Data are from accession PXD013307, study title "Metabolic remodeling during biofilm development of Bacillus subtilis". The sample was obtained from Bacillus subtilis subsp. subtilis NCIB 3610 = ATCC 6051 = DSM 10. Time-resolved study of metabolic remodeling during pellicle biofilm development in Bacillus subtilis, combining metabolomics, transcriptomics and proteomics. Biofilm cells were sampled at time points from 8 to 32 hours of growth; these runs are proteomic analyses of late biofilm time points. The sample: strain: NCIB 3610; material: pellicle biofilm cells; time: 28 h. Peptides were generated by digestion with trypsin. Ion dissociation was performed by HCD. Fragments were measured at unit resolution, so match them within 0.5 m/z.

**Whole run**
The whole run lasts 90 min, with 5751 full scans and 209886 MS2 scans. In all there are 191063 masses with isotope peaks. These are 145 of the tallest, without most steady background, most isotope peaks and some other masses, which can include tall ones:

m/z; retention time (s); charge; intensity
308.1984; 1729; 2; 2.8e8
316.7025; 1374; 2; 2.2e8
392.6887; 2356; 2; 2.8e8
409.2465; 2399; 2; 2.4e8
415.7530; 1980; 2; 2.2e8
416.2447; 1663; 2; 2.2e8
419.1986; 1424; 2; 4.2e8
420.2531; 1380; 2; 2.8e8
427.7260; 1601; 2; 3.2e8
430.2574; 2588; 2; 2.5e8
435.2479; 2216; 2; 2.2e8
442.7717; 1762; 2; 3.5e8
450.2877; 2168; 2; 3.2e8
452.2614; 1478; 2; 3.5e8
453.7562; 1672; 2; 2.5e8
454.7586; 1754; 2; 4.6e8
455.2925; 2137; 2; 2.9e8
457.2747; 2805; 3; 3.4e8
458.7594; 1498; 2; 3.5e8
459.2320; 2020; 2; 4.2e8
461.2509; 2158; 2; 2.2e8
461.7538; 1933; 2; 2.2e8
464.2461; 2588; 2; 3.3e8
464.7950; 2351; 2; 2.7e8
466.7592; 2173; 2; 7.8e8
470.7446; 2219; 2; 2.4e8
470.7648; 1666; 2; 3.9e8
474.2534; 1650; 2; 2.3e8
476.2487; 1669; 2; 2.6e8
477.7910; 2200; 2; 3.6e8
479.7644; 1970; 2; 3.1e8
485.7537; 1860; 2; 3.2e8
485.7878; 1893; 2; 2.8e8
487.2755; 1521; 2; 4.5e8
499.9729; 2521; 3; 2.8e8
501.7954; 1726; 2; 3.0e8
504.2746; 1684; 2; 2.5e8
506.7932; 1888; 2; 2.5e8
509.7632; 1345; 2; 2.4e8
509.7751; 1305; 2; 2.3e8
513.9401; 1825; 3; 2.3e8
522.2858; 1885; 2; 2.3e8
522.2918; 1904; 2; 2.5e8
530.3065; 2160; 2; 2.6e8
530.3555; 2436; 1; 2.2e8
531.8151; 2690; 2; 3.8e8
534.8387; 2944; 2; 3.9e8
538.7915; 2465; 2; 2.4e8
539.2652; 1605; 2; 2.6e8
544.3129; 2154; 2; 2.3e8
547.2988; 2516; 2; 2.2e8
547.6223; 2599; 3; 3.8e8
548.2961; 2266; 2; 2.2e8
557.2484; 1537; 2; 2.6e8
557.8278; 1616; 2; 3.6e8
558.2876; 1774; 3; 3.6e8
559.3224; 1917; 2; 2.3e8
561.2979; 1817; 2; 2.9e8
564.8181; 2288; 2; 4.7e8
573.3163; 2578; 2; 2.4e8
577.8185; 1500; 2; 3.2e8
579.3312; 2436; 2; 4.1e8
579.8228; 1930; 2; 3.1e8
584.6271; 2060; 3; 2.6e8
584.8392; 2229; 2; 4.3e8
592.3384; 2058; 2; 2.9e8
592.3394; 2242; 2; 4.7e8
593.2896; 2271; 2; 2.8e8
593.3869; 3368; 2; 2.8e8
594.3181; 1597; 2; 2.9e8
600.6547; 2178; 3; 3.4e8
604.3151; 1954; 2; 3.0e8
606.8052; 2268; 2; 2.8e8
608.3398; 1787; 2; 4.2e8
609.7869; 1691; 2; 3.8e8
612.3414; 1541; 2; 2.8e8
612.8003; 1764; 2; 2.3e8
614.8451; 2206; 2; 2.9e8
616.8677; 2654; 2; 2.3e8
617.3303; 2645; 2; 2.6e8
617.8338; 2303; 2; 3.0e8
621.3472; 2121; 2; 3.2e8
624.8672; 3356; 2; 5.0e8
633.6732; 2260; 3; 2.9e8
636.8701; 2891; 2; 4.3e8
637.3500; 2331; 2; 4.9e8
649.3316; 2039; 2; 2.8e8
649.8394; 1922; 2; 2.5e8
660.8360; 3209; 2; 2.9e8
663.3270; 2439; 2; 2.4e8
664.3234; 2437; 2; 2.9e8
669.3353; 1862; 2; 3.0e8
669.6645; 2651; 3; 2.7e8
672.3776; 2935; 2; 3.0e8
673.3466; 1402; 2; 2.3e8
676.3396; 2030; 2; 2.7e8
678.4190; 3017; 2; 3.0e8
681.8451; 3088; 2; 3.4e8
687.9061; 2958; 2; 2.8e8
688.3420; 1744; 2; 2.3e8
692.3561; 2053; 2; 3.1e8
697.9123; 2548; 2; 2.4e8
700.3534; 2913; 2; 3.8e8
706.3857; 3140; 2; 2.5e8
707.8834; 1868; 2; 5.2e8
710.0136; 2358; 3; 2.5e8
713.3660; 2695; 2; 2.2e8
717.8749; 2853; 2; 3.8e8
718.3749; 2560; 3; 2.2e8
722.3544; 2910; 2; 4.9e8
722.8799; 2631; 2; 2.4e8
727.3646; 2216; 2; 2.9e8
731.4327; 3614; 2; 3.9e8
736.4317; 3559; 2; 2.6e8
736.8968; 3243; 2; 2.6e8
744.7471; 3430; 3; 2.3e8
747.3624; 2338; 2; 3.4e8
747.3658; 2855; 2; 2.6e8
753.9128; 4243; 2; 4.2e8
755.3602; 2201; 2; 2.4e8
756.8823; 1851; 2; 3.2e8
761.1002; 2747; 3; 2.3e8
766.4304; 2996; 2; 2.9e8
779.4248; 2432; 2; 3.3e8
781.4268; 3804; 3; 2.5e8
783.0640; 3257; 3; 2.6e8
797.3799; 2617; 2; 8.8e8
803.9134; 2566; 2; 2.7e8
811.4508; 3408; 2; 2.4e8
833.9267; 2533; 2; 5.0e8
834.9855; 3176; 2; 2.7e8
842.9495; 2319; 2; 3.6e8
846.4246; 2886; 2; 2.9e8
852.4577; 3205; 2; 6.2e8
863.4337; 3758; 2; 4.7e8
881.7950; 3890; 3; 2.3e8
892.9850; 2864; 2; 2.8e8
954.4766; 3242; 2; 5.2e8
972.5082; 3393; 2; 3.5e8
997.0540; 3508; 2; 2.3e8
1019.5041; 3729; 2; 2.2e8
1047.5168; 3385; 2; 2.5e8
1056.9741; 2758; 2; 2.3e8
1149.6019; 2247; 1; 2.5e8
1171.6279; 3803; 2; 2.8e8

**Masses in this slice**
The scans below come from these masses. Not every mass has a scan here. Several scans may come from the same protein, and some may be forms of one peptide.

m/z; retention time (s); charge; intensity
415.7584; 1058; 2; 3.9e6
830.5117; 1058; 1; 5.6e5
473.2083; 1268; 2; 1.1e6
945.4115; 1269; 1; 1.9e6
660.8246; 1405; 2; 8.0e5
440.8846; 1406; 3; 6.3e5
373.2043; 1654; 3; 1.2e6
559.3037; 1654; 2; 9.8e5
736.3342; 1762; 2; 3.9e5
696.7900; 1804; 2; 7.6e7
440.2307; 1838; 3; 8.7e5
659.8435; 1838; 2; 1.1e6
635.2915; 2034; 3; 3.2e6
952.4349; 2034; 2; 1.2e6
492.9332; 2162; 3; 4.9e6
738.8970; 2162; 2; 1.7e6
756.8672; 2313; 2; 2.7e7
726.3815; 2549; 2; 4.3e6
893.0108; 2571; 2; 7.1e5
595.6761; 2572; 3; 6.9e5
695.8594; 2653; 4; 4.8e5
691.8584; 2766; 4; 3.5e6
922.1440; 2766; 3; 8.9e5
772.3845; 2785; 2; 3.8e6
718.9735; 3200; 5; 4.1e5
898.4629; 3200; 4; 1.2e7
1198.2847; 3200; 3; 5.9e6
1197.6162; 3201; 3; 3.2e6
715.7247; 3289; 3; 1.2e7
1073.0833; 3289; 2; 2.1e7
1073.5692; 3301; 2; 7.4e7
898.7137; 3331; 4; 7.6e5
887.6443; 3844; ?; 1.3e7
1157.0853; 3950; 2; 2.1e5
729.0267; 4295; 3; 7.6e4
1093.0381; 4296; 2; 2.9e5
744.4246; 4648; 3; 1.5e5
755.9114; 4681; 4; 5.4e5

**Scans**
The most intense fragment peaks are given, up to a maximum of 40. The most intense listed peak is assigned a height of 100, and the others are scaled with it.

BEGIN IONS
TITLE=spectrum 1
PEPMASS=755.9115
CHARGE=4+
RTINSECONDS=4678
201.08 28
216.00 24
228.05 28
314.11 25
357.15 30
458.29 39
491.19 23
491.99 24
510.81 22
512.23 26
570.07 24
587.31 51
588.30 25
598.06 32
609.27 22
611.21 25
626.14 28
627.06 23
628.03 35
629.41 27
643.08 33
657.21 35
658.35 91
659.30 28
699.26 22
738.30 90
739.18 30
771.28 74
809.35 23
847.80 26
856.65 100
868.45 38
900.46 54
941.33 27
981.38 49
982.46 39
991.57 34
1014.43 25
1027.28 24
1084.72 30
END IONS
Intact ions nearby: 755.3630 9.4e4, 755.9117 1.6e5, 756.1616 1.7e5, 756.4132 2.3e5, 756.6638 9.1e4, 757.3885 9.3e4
Matches:
1. LGVNIEELLLSQPDTGEQALEIAEALVR: 90%
Protein: Protein RecA (recA, P16971)
Matched peaks: 458.29 y4, 587.31 y5, 588.30 y5 isotope, 609.27 b6-NH3, 658.35 y6, 659.30 y6 isotope, 738.30 b7-NH3, 739.18 b7-NH3 isotope, 771.28 y7, 856.65 y16^2, 868.45 b8, 900.46 y8, 981.38 b9, 982.46 b9 isotope, 1084.72 y10

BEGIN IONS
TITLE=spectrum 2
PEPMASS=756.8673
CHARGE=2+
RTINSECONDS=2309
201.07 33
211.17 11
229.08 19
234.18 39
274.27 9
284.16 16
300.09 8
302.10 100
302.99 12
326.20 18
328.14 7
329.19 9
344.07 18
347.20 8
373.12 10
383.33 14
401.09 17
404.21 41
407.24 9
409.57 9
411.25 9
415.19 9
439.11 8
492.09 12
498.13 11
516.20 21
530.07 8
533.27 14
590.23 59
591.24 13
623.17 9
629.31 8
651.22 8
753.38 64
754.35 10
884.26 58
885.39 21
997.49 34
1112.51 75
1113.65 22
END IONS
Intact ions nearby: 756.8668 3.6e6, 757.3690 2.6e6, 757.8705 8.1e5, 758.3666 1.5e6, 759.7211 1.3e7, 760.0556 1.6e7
Matches:
1. TAEVDIMYGEGISK: 99%
Protein: Protein RecA (recA, P16971)
Matched peaks: 234.18 y2, 284.16 b3-H2O, 302.10 b3, 329.19 y3-H2O, 347.20 y3, 373.12 a4, 401.09 b4, 404.21 y4, 498.13 b5-H2O, 516.20 b5, 533.27 y5, 590.23 y6, 591.24 y6 isotope, 629.31 b6, 753.38 y7, 754.35 y7 isotope, 884.26 y8, 885.39 y8 isotope, 997.49 y9, 1112.51 y10, 1113.65 y10 isotope

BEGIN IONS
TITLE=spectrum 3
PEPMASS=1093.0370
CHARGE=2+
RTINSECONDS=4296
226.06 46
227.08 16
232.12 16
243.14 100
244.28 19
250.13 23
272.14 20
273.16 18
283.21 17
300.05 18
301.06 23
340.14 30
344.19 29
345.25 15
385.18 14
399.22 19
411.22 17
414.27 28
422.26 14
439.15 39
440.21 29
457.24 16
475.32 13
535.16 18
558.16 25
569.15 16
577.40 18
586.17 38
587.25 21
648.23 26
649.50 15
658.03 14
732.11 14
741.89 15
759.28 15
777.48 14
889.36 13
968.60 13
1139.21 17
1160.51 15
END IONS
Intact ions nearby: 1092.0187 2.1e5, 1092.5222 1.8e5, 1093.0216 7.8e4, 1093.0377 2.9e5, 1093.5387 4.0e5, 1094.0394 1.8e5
Matches:
1. NQPVFPDTFLTYNWLVSGS: 90%
Protein: Bis(5'-nucleosyl)-tetraphosphatase, symmetrical (yqeK, P54456)
Matched peaks: 226.06 b2-NH3, 232.12 y3-H2O, 243.14 b2, 250.13 y3, 340.14 b3, 411.22 a4, 422.26 b4-NH3, 439.15 b4, 558.16 a5, 569.15 b5-NH3, 586.17 b5, 648.23 y6

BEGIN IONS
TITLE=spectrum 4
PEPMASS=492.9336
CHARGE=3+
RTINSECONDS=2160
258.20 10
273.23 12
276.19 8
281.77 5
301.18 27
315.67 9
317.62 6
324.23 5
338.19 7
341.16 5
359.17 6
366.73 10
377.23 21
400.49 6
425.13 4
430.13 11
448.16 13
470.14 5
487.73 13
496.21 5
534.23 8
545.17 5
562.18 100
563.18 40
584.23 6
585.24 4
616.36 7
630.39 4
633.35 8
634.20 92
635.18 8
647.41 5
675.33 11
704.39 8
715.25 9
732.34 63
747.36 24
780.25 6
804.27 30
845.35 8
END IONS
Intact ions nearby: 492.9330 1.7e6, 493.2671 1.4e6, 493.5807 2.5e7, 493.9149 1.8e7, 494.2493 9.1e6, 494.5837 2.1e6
Matches:
1. KAEIAAIFHDYAK: 90%
Protein: Bis(5'-nucleosyl)-tetraphosphatase, symmetrical (yqeK, P54456)
Matched peaks: 301.18 a3, 584.23 b6, 616.36 y5-NH3, 633.35 y5, 675.33 y12^2, 780.25 y6

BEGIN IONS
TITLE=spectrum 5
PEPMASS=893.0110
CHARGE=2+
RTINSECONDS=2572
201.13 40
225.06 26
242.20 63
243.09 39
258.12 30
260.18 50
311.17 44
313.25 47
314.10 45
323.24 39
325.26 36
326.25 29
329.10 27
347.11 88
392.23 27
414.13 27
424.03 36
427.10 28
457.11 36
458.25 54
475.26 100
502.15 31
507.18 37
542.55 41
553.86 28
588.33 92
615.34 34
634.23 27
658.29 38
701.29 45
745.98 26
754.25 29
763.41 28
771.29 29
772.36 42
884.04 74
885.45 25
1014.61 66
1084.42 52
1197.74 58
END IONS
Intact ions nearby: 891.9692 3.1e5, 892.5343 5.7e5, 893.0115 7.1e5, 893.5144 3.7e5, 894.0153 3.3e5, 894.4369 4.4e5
Matches:
1. KLAETDLNQALIQSIK: 99%
Protein: Bis(5'-nucleosyl)-tetraphosphatase, symmetrical (yqeK, P54456)
Matched peaks: 225.06 b2-NH3, 242.20 b2, 260.18 y2, 313.25 b3, 329.10 y3-H2O, 347.11 y3, 414.13 a4, 475.26 y4, 588.33 y5, 658.29 b6, 701.29 y6, 754.25 b7-NH3, 763.41 b14^2 or y14-H2O^2, 771.29 b7, 772.36 y7, 884.04 precursor-H2O^2, 885.45 b8, 1014.61 y9, 1084.42 b10, 1197.74 b11

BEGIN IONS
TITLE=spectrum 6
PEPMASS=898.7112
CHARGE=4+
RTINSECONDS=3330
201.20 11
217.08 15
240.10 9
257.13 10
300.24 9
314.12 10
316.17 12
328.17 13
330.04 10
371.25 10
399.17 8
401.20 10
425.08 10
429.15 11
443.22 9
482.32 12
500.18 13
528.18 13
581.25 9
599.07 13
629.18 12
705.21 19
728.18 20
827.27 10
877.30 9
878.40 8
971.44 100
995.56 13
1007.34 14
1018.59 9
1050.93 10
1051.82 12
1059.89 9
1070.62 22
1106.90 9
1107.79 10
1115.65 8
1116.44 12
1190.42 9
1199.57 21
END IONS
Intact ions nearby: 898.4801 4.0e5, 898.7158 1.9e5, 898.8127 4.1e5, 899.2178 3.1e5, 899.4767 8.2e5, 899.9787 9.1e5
Matches: no confident match

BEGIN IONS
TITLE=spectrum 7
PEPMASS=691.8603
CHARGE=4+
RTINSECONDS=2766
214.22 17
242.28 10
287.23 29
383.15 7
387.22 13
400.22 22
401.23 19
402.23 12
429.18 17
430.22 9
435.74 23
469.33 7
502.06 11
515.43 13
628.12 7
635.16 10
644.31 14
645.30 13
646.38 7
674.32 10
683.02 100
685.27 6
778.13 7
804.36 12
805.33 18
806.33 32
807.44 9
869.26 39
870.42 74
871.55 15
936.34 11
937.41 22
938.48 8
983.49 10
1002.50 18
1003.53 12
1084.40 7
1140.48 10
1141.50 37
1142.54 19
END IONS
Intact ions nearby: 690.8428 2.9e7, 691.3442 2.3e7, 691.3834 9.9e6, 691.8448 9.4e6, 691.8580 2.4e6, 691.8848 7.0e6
Matches:
1. MPAHLLDHNPELWHAPVGAYLVQR: 90%
Protein: Bis(5'-nucleosyl)-tetraphosphatase, symmetrical (yqeK, P54456)
Matched peaks: 502.06 y9^2, 515.43 y4 or b9^2, 628.12 b11^2, 685.27 b12^2, 806.33 y7, 807.44 y7 isotope, 1002.50 y9, 1003.53 y9 isotope

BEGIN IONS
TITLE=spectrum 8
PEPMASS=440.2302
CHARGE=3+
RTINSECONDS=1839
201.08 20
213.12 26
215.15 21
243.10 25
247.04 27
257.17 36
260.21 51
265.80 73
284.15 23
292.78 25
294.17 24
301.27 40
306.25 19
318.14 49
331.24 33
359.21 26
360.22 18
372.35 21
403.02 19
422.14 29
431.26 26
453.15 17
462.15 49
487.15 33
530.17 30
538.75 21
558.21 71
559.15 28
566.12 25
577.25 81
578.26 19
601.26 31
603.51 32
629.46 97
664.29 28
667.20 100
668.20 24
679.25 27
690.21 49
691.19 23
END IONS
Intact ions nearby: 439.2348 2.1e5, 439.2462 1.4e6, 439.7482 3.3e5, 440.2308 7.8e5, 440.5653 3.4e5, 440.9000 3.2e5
Matches:
1. SDRQAALDMALK: 99%
Protein: Protein RecA (recA, P16971)
Matched peaks: 243.10 y2-NH3, 260.21 y2, 306.25 b6-H2O^2, 331.24 y3, 359.21 b3, 462.15 y4, 487.15 b4, 530.17 b10^2 or a5, 558.21 b5, 559.15 b5 isotope, 577.25 y5, 578.26 y5 isotope, 690.21 y6, 691.19 y6 isotope

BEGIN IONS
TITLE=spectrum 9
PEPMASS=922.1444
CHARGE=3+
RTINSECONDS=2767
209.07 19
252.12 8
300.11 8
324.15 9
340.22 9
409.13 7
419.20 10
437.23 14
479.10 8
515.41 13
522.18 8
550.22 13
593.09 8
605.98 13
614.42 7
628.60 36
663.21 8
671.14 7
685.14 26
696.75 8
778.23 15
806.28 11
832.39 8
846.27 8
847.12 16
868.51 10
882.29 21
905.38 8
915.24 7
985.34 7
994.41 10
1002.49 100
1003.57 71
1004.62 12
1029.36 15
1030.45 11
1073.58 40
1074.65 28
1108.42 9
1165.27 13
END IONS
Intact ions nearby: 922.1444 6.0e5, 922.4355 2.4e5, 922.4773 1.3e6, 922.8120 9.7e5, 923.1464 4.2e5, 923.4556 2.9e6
The same neutral mass as scan 7, in a different charge state and at about the same time. Recurring here: scan 7's b11^2, b12^2, y7 and y9.
Matches:
1. MPAHLLDHNPELWHAPVGAYLVQR: 99%
Protein: Bis(5'-nucleosyl)-tetraphosphatase, symmetrical (yqeK, P54456)
Matched peaks: 300.11 b3, 409.13 a4, 419.20 b4-H2O, 437.23 b4, 515.41 y4 or b9^2, 522.18 a5, 550.22 b5, 605.98 y11^2, 628.60 b11^2, 663.21 b6, 685.14 b12^2, 778.23 b7 or b13^2, 806.28 y7, 868.51 y15^2, 882.29 b15^2, 905.38 y8, 915.24 b8, 994.41 y17^2, 1002.49 y9, 1003.57 y9 isotope, 1029.36 b9, 1030.45 b9 isotope, 1073.58 y10, 1074.65 y10 isotope, 1108.42 b10-H2O or y19^2

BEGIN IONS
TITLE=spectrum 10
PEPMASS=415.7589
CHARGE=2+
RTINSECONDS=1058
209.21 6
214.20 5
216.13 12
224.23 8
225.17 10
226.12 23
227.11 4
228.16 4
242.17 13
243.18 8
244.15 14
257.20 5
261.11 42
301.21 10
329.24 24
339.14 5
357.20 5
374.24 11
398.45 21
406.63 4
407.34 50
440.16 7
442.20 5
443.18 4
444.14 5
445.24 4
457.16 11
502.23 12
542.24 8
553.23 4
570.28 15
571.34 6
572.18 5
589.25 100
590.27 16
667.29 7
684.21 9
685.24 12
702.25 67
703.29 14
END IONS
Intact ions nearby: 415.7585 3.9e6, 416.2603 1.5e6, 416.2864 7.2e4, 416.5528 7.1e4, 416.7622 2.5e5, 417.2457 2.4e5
Matches:
1. KLSGAINK: 99%
Protein: Protein RecA (recA, P16971)
Matched peaks: 214.20 a2, 224.23 b2-H2O, 225.17 b2-NH3, 242.17 b2, 244.15 y2-NH3, 261.11 y2, 301.21 a3, 329.24 b3, 357.20 y3-NH3, 374.24 y3, 440.16 b5-NH3, 457.16 b5, 502.23 y5, 553.23 b6-NH3, 570.28 b6, 589.25 y6, 590.27 y6 isotope, 667.29 b7-NH3, 702.25 y7, 703.29 y7 isotope

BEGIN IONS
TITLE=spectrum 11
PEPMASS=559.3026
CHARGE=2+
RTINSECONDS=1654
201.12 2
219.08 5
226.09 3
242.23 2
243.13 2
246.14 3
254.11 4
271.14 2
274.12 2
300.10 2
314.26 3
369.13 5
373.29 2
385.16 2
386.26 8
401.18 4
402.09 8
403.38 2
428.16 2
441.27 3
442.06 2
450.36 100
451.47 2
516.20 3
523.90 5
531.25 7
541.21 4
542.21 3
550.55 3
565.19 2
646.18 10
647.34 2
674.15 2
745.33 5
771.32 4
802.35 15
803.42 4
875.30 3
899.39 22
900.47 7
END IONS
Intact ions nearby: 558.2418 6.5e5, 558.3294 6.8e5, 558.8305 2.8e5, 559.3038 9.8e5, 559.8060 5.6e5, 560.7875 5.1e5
Matches:
1. AFPGVDEVRK: 99%
Protein: Bis(5'-nucleosyl)-tetraphosphatase, symmetrical (yqeK, P54456)
Matched peaks: 219.08 b2, 450.36 y8^2, 523.90 y9^2, 531.25 y4, 646.18 y5, 647.34 y5 isotope, 745.33 y6, 802.35 y7, 803.42 y7 isotope, 899.39 y8, 900.47 y8 isotope

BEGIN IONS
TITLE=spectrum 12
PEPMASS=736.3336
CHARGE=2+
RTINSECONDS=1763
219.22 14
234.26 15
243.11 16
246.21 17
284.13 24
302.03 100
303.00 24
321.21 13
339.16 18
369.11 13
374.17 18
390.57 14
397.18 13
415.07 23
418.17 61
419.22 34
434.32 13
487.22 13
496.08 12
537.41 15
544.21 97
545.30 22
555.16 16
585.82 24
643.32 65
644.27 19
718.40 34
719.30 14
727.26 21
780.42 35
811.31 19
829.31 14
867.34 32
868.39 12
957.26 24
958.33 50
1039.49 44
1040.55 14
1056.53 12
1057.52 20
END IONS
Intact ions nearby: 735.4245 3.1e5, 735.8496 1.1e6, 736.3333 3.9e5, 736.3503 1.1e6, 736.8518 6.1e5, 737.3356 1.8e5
Matches:
1. EGDMGDSHVGLQAR: 99%
Protein: Protein RecA (recA, P16971)
Matched peaks: 246.21 y2, 284.13 b3-H2O, 302.03 b3, 374.17 y3, 390.57 y7^2, 415.07 b4-H2O, 434.32 y8^2, 487.22 y4, 544.21 y5, 545.30 y5 isotope, 585.82 y11^2, 643.32 y6, 644.27 y6 isotope, 727.26 precursor-H2O^2, 780.42 y7, 811.31 b8-H2O, 829.31 b8, 867.34 y8, 868.39 y8 isotope, 1039.49 y10, 1040.55 y10 isotope

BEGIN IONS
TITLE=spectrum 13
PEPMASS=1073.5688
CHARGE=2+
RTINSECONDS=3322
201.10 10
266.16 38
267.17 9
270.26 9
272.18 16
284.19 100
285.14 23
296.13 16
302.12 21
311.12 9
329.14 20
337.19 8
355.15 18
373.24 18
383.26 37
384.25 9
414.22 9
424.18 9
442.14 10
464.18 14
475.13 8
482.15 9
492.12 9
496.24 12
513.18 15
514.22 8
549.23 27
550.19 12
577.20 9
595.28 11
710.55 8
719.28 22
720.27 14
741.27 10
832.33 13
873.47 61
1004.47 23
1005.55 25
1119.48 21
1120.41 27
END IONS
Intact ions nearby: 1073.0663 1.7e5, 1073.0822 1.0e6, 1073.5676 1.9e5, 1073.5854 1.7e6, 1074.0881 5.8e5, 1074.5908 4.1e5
Matches: no confident match

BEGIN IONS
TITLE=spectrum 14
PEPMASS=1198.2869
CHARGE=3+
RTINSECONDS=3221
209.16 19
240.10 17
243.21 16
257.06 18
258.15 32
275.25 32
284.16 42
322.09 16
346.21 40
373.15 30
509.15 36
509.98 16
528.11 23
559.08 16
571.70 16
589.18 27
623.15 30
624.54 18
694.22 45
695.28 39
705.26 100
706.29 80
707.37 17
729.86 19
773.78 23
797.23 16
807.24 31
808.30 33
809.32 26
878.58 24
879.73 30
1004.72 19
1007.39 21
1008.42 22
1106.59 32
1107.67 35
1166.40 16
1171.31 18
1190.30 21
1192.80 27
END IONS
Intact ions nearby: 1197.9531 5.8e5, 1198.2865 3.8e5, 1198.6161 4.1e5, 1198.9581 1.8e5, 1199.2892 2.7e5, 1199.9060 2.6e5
Matches:
1. TTVALHAIAEVQEKGGQAAFIDAEHALDPVYAQK via the M+1 peak: 75%
2. TTVALHAIAEVQEKGGQ(+0.98)AAFIDAEHALDPVYAQK: 5%
Protein: a variant or close relative of Protein RecA (recA, P16971), if the peptide is right
Matched peaks (first sequence): 257.06 y2-H2O, 275.25 y2, 346.21 y3, 373.15 b4, 509.15 y4, 509.98 y4 isotope, 623.15 b6, 694.22 b7, 705.26 y6, 807.24 b8, 878.58 b9, 1007.39 b10, 1106.59 b11

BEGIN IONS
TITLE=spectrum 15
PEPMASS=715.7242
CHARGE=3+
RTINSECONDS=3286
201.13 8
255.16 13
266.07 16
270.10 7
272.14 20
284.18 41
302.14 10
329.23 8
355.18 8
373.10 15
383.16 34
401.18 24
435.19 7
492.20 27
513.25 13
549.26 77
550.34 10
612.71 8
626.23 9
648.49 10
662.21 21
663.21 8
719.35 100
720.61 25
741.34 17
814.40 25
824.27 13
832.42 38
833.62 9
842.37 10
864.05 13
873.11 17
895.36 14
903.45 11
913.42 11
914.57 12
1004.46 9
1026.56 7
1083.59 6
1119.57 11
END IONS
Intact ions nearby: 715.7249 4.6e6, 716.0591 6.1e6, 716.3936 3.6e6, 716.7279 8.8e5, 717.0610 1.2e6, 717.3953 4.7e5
Matches:
1. ISTVPSGSLALDTALGIGGYPR: 99%
Protein: Protein RecA (recA, P16971)
Matched peaks: 201.13 b2, 255.16 y2-NH3, 272.14 y2, 302.14 b3, 383.16 b4-H2O, 401.18 b4, 435.19 y3, 492.20 y4, 549.26 y5, 550.34 y5 isotope, 612.71 b13-H2O^2, 648.49 b14-H2O^2, 662.21 y6, 663.21 y6 isotope, 719.35 y7, 814.40 y8-H2O or a9, 824.27 y17^2 or b9-H2O, 832.42 y8, 842.37 b9, 864.05 y18-H2O^2, 873.11 y18^2, 895.36 b10-H2O, 903.45 y9, 913.42 b10, 1004.46 y10, 1026.56 b11, 1119.57 y11

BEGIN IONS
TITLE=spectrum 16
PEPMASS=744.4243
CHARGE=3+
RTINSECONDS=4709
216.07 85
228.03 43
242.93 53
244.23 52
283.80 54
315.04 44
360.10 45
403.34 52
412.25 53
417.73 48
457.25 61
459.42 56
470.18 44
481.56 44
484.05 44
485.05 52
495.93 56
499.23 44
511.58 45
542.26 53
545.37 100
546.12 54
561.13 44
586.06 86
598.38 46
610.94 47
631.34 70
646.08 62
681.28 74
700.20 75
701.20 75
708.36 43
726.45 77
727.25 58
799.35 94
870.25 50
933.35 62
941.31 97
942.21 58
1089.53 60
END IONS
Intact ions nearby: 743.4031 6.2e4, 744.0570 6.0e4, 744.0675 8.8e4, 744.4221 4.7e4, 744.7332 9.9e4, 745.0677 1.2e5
Matches: not identified

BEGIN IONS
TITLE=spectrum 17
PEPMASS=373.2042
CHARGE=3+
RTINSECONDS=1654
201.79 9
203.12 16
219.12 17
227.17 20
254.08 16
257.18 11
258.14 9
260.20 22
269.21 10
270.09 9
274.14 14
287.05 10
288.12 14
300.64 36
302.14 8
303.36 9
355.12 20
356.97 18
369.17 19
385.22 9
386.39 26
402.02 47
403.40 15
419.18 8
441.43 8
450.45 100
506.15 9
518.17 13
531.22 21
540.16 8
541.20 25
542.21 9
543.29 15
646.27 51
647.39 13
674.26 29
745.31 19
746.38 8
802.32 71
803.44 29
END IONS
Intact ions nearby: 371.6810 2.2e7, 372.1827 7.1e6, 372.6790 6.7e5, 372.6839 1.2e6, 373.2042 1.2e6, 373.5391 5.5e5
The same neutral mass as scan 11, in a different charge state and at about the same time. Recurring here: that scan's b2, y4, y5, y6, y7 and y8^2.
Matches:
1. AFPGVDEVRK: 99%
Protein: Bis(5'-nucleosyl)-tetraphosphatase, symmetrical (yqeK, P54456)
Matched peaks: 201.79 y3^2, 219.12 b2, 288.12 a3, 300.64 y8^3, 355.12 b4-H2O, 402.02 y7^2 or y3, 450.45 y8^2, 531.22 y4, 646.27 y5, 647.39 y5 isotope, 745.31 y6, 746.38 y6 isotope, 802.32 y7, 803.44 y7 isotope

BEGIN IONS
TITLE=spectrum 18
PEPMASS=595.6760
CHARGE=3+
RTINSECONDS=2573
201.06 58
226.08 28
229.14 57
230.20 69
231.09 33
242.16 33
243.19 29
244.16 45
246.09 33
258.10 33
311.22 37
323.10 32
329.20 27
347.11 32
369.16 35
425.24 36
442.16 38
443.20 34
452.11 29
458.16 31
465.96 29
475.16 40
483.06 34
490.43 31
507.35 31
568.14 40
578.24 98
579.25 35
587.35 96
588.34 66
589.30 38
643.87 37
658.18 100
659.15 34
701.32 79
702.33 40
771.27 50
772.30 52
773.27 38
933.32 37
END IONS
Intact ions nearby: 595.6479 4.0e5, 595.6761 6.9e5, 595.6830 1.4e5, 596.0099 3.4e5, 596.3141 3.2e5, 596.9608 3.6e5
Same neutral mass as scan 5, in a different charge state and at about the same time. Recurring here: scan 5's b6, b7, y3, y4 and y6.
Matches:
1. KLAETDLNQALIQSIK: 99%
Protein: Bis(5'-nucleosyl)-tetraphosphatase, symmetrical (yqeK, P54456)
Matched peaks: 242.16 b2 or y2-H2O, 329.20 y3-H2O or b6^2, 347.11 y3, 442.16 b4, 475.16 y4, 507.35 b9^2, 658.18 b6, 659.15 b6 isotope, 701.32 y6, 702.33 y6 isotope, 771.27 b7, 772.30 y7 or y14^2

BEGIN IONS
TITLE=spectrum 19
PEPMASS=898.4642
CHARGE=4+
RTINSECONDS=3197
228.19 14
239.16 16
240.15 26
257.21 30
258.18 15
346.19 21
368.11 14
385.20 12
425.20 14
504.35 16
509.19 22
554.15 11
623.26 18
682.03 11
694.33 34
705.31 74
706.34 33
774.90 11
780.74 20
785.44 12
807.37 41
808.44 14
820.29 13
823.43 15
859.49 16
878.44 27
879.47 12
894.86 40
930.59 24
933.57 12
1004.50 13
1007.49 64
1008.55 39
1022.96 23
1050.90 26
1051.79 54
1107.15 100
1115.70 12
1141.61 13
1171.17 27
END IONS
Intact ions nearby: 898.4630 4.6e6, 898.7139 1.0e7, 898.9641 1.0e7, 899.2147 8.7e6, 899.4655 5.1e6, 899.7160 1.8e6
Matches:
1. TTVALHAIAEVQQQGGQAAFIDAEHALDPVYAQK: 99%
Protein: Protein RecA (recA, P16971)
Matched peaks: 346.19 y3, 504.35 b10^2, 509.19 y4, 623.26 b6, 682.03 b13^2 or y19^3, 694.33 b7, 705.31 y6, 706.34 y6 isotope, 785.44 y14^2, 807.37 b8, 808.44 b8 isotope, 820.29 y7, 878.44 b9, 879.47 b9 isotope, 894.86 y16^2, 933.57 y8, 1004.50 y9, 1007.49 b10, 1008.55 b10 isotope, 1022.96 y19^2, 1050.90 y20^2, 1141.61 y10

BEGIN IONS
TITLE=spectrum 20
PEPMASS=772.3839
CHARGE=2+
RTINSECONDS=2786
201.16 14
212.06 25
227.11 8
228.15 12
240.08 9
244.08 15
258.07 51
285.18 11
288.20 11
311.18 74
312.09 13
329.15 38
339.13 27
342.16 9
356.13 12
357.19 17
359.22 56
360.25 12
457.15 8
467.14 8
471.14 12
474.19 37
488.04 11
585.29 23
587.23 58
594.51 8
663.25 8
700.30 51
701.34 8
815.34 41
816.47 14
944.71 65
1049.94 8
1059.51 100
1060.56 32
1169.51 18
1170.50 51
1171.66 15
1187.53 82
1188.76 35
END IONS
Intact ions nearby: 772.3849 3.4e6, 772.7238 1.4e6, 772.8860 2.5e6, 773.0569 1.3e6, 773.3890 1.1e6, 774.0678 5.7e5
Matches:
1. EAGVQDEDILDAIR: 99%
Protein: Bis(5'-nucleosyl)-tetraphosphatase, symmetrical (yqeK, P54456)
Matched peaks: 201.16 b2, 240.08 b3-H2O, 258.07 b3, 288.20 y2, 329.15 a4, 339.13 b4-H2O, 342.16 y3-NH3, 357.19 b4, 359.22 y3, 360.25 y3 isotope, 457.15 a5 or y4-NH3, 467.14 b5-H2O, 474.19 y4, 585.29 y10-H2O^2, 587.23 y5, 594.51 y10^2, 700.30 y6, 701.34 y6 isotope, 815.34 y7, 816.47 y7 isotope, 944.71 y8, 1059.51 y9, 1060.56 y9 isotope, 1169.51 y10-H2O, 1187.53 y10

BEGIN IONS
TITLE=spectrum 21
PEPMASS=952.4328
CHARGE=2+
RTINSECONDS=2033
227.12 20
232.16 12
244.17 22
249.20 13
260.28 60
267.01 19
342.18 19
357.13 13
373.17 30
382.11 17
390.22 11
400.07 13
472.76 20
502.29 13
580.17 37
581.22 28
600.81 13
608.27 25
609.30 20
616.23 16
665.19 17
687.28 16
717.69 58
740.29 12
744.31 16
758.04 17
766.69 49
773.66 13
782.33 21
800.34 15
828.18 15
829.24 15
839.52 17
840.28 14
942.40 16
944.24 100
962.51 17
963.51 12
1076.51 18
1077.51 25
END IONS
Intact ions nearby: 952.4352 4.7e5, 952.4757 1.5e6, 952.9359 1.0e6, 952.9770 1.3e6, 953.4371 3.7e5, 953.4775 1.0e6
Matches:
1. SGSWYSYEEERLGQGR: 90%
Protein: Protein RecA (recA, P16971)
Matched peaks: 232.16 y2 or b3, 342.18 y3-H2O, 390.22 a4, 400.07 b4-H2O, 472.76 y8^2, 744.31 b12^2 or y12^2, 942.40 b8-H2O

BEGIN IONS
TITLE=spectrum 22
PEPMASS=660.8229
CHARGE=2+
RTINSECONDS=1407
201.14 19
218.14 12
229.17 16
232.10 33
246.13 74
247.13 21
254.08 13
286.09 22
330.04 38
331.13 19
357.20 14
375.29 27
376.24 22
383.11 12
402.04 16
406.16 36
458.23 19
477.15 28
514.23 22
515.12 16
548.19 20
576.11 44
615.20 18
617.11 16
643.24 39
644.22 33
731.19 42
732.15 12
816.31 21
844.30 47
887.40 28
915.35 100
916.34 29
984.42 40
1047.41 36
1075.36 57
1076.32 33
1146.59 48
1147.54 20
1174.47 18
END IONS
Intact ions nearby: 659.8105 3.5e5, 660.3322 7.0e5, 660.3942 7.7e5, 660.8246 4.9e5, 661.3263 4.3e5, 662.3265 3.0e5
Matches:
1. MNREEALAC(+57.02)VK: 99%
Protein: Bis(5'-nucleosyl)-tetraphosphatase, symmetrical (yqeK, P54456)
Matched peaks: 218.14 a2, 246.13 y2, 402.04 b3, 406.16 y3, 458.23 b8^2, 477.15 y4, 514.23 b4-NH3, 731.19 b6, 732.15 b6 isotope, 816.31 a7, 844.30 b7, 887.40 a8, 915.35 b8, 916.34 b8 isotope, 1075.36 b9 or y9, 1174.47 b10

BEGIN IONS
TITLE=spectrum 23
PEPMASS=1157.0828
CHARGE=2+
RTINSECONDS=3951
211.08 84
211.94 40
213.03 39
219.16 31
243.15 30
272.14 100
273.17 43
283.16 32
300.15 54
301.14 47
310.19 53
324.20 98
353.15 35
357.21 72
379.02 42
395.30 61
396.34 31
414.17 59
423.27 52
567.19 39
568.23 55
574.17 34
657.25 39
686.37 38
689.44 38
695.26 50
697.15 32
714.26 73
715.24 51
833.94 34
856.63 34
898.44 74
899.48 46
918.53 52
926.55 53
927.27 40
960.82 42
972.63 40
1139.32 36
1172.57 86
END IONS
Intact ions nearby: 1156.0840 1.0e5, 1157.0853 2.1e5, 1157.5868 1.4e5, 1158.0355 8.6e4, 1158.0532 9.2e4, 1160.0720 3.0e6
Matches:
1. KNQPVFPDTFLTYNWLVSGS: 90%
Protein: Bis(5'-nucleosyl)-tetraphosphatase, symmetrical (yqeK, P54456)
Matched peaks: 243.15 b2, 353.15 b3-H2O, 567.19 b5, 714.26 b6, 926.55 b8, 1139.32 y10

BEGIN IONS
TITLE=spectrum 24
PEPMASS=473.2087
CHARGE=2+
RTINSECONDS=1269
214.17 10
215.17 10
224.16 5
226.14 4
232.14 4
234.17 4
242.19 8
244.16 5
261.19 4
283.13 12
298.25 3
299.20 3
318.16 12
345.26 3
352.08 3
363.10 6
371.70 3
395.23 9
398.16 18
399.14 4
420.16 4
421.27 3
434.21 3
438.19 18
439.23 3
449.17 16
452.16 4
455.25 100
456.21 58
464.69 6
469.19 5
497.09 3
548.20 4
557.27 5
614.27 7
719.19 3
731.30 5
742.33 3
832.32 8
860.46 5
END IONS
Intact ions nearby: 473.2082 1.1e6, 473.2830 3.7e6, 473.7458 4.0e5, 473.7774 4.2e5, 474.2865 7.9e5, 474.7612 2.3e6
Matches:
1. (-17.03)-QGNDVMGNK: 99%
Protein: Protein RecA (recA, P16971)
Matched peaks: 244.16 y2-NH3, 261.19 y2, 283.13 b3, 318.16 y3, 398.16 b4, 399.14 b4 isotope, 449.17 y4, 469.19 a5, 497.09 b5, 548.20 y5

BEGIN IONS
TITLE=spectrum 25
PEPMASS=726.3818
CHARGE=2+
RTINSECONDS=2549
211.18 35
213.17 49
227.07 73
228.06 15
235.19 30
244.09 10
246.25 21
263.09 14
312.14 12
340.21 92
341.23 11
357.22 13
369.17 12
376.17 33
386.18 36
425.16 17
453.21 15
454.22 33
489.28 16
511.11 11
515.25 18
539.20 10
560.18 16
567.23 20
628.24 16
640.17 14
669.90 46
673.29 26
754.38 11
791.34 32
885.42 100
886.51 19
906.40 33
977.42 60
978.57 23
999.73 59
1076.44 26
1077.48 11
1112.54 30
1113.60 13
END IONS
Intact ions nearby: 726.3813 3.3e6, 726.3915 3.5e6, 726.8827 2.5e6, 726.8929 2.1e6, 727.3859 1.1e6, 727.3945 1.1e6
Matches:
1. VIYVADYIEPNR: 99%
Protein: Bis(5'-nucleosyl)-tetraphosphatase, symmetrical (yqeK, P54456)
Matched peaks: 213.17 b2, 369.17 y3-NH3, 376.17 b3, 386.18 y3, 454.22 y7^2, 489.28 y8^2, 515.25 y4, 539.20 y9^2, 628.24 y5, 791.34 y6, 906.40 y7, 977.42 y8, 978.57 y8 isotope, 1076.44 y9, 1077.48 y9 isotope

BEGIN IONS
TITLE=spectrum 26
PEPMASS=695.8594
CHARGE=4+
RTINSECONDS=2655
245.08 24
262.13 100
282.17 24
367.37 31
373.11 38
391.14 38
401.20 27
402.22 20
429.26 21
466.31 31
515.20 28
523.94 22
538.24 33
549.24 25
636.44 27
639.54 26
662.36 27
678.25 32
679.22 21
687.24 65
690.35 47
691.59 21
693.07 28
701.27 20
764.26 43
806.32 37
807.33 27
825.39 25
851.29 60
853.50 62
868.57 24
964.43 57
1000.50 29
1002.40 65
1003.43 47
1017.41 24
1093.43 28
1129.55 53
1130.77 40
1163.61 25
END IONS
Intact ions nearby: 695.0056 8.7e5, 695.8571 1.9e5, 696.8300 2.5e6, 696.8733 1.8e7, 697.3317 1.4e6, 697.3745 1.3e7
Against scan 7, this peptide measures about 16.00 Da heavier. Shared peaks include scan 7's y7 and y9. Shifted by that mass, divided by the ion's charge: that scan's b11^2 to 636.44, b12^2 to 693.07.
Matches:
1. M(+15.99)PAHLLDHNPELWHAPVGAYLVQR: 99%
Protein: Bis(5'-nucleosyl)-tetraphosphatase, symmetrical (yqeK, P54456)
Matched peaks: 245.08 b2, 466.31 b8^2 or y12^3, 515.20 y4, 636.44 b11^2, 678.25 y5, 693.07 b12^2, 701.27 y18^3, 806.32 y7, 868.57 y15^2, 1002.40 y9, 1003.43 y9 isotope, 1017.41 a9

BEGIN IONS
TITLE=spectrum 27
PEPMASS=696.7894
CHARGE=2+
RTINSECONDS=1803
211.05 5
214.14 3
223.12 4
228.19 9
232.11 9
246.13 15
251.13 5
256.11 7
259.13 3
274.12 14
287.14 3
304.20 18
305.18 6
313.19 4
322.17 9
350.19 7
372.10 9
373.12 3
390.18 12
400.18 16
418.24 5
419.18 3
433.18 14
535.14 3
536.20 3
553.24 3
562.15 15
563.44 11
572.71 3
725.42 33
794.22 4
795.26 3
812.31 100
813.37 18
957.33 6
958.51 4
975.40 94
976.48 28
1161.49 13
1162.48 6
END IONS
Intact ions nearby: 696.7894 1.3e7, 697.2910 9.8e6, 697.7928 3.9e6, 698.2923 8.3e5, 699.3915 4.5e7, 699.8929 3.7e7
Matches:
1. SGSWYSYEEER: 99%
Protein: Protein RecA (recA, P16971)
Matched peaks: 214.14 b3-H2O, 232.11 b3, 287.14 y2-NH3, 304.20 y2, 390.18 a4, 400.18 b4-H2O, 418.24 b4, 433.18 y3, 553.24 a5, 562.15 y4, 725.42 y5, 812.31 y6, 957.33 y7-H2O, 958.51 y7-H2O isotope, 975.40 y7, 976.48 y7 isotope, 1161.49 y8, 1162.48 y8 isotope

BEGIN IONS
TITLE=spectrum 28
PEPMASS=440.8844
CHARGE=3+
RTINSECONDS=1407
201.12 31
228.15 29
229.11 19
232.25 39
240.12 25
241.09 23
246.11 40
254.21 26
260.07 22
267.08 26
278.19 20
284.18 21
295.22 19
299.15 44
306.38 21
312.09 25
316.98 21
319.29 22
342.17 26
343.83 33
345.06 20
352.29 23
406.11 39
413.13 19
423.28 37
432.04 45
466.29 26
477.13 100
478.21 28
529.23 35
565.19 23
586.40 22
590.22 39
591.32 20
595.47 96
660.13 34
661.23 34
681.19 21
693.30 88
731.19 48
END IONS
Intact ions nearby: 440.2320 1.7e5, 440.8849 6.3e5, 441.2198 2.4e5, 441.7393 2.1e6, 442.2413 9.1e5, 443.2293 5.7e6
The same neutral mass as scan 22, in a different charge state and at about the same time. Recurring here: scan 22's b6, y2, y3 and y4.
Matches:
1. MNREEALAC(+57.02)VK: 99%
Protein: Bis(5'-nucleosyl)-tetraphosphatase, symmetrical (yqeK, P54456)
Matched peaks: 246.11 y2, 406.11 y3, 477.13 y4, 478.21 y4 isotope, 590.22 y5, 591.32 y5 isotope, 595.47 y10^2, 660.13 b5, 661.23 y6, 731.19 b6

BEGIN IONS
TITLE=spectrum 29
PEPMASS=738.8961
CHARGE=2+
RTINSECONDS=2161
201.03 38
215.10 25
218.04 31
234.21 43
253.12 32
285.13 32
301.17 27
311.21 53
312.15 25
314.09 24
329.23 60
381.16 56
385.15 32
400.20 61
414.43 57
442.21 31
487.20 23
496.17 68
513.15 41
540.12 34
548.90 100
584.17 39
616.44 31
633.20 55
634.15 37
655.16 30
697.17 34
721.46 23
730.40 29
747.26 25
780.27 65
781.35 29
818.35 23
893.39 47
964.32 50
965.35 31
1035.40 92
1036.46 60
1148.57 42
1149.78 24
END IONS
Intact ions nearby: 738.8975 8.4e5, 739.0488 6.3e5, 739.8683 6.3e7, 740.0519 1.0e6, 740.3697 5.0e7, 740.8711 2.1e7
The same neutral mass as scan 4, in a different charge state and at about the same time. The peaks in common include that scan's b6, y5 and y6.
Matches:
1. KAEIAAIFHDYAK: 99%
Protein: Bis(5'-nucleosyl)-tetraphosphatase, symmetrical (yqeK, P54456)
Matched peaks: 218.04 y2, 301.17 a3, 329.23 b3, 381.16 y3, 442.21 b4, 496.17 y4, 513.15 b5, 548.90 b10^2, 584.17 b6, 633.20 y5, 780.27 y6, 781.35 y6 isotope, 893.39 y7, 964.32 y8, 965.35 y8 isotope, 1035.40 y9, 1036.46 y9 isotope, 1148.57 y10

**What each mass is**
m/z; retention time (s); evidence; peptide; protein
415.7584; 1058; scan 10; KLSGAINK; recA
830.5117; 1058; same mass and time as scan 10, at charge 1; KLSGAINK; recA
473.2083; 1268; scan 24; (-17.03)-QGNDVMGNK; recA
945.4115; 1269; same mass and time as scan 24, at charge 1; (-17.03)-QGNDVMGNK; recA
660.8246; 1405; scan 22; MNREEALAC(+57.02)VK; yqeK
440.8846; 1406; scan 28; MNREEALAC(+57.02)VK; yqeK
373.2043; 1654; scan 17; AFPGVDEVRK; yqeK
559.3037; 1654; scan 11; AFPGVDEVRK; yqeK
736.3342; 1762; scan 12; EGDMGDSHVGLQAR; recA
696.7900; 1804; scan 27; SGSWYSYEEER; recA
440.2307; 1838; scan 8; SDRQAALDMALK; recA
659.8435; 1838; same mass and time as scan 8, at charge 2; SDRQAALDMALK; recA
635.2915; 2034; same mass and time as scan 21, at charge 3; SGSWYSYEEERLGQGR; recA
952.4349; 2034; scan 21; SGSWYSYEEERLGQGR; recA
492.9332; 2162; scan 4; KAEIAAIFHDYAK; yqeK
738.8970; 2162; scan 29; KAEIAAIFHDYAK; yqeK
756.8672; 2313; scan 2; TAEVDIMYGEGISK; recA
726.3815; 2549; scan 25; VIYVADYIEPNR; yqeK
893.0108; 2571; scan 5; KLAETDLNQALIQSIK; yqeK
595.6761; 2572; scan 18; KLAETDLNQALIQSIK; yqeK
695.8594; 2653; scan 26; M(+15.99)PAHLLDHNPELWHAPVGAYLVQR; yqeK
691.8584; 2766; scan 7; MPAHLLDHNPELWHAPVGAYLVQR; yqeK
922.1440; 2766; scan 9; MPAHLLDHNPELWHAPVGAYLVQR; yqeK
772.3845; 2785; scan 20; EAGVQDEDILDAIR; yqeK
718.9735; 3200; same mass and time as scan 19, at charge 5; TTVALHAIAEVQQQGGQAAFIDAEHALDPVYAQK; recA
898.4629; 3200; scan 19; TTVALHAIAEVQQQGGQAAFIDAEHALDPVYAQK; recA
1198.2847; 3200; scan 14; TTVALHAIAEVQEKGGQAAFIDAEHALDPVYAQK via the M+1 peak (uncertain); a variant or close relative of recA, if the peptide is right
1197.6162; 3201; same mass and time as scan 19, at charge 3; TTVALHAIAEVQQQGGQAAFIDAEHALDPVYAQK; recA
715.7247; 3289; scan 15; ISTVPSGSLALDTALGIGGYPR; recA
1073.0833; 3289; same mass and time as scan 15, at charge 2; ISTVPSGSLALDTALGIGGYPR; recA
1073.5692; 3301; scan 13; not assigned; -
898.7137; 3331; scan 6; not assigned; -
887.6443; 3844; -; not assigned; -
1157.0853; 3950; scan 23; KNQPVFPDTFLTYNWLVSGS; yqeK
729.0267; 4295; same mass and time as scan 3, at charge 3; NQPVFPDTFLTYNWLVSGS; yqeK
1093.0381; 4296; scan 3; NQPVFPDTFLTYNWLVSGS; yqeK
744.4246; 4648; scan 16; not assigned; -
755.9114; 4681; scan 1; LGVNIEELLLSQPDTGEQALEIAEALVR; recA

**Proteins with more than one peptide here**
- Scans 1, 2, 8, 10, 12, 15, 19, 21, 24 and 27: 10 peptides of Protein RecA (recA, P16971). These scans cover residues 2-13, 35-56, 71-132, 154-167, 175-182, 231-239, 255-268 and 285-300 of its 348 residues. Scan 14 may belong here too.
- Scans 3, 4, 5, 7, 9, 11, 17, 18, 20, 22, 23, 25, 26, 28 and 29: 9 peptides of Bis(5'-nucleosyl)-tetraphosphatase, symmetrical (yqeK, P54456). These scans cover residues 1-11, 42-54, 70-107, 122-158 and 167-186 of its 186 residues.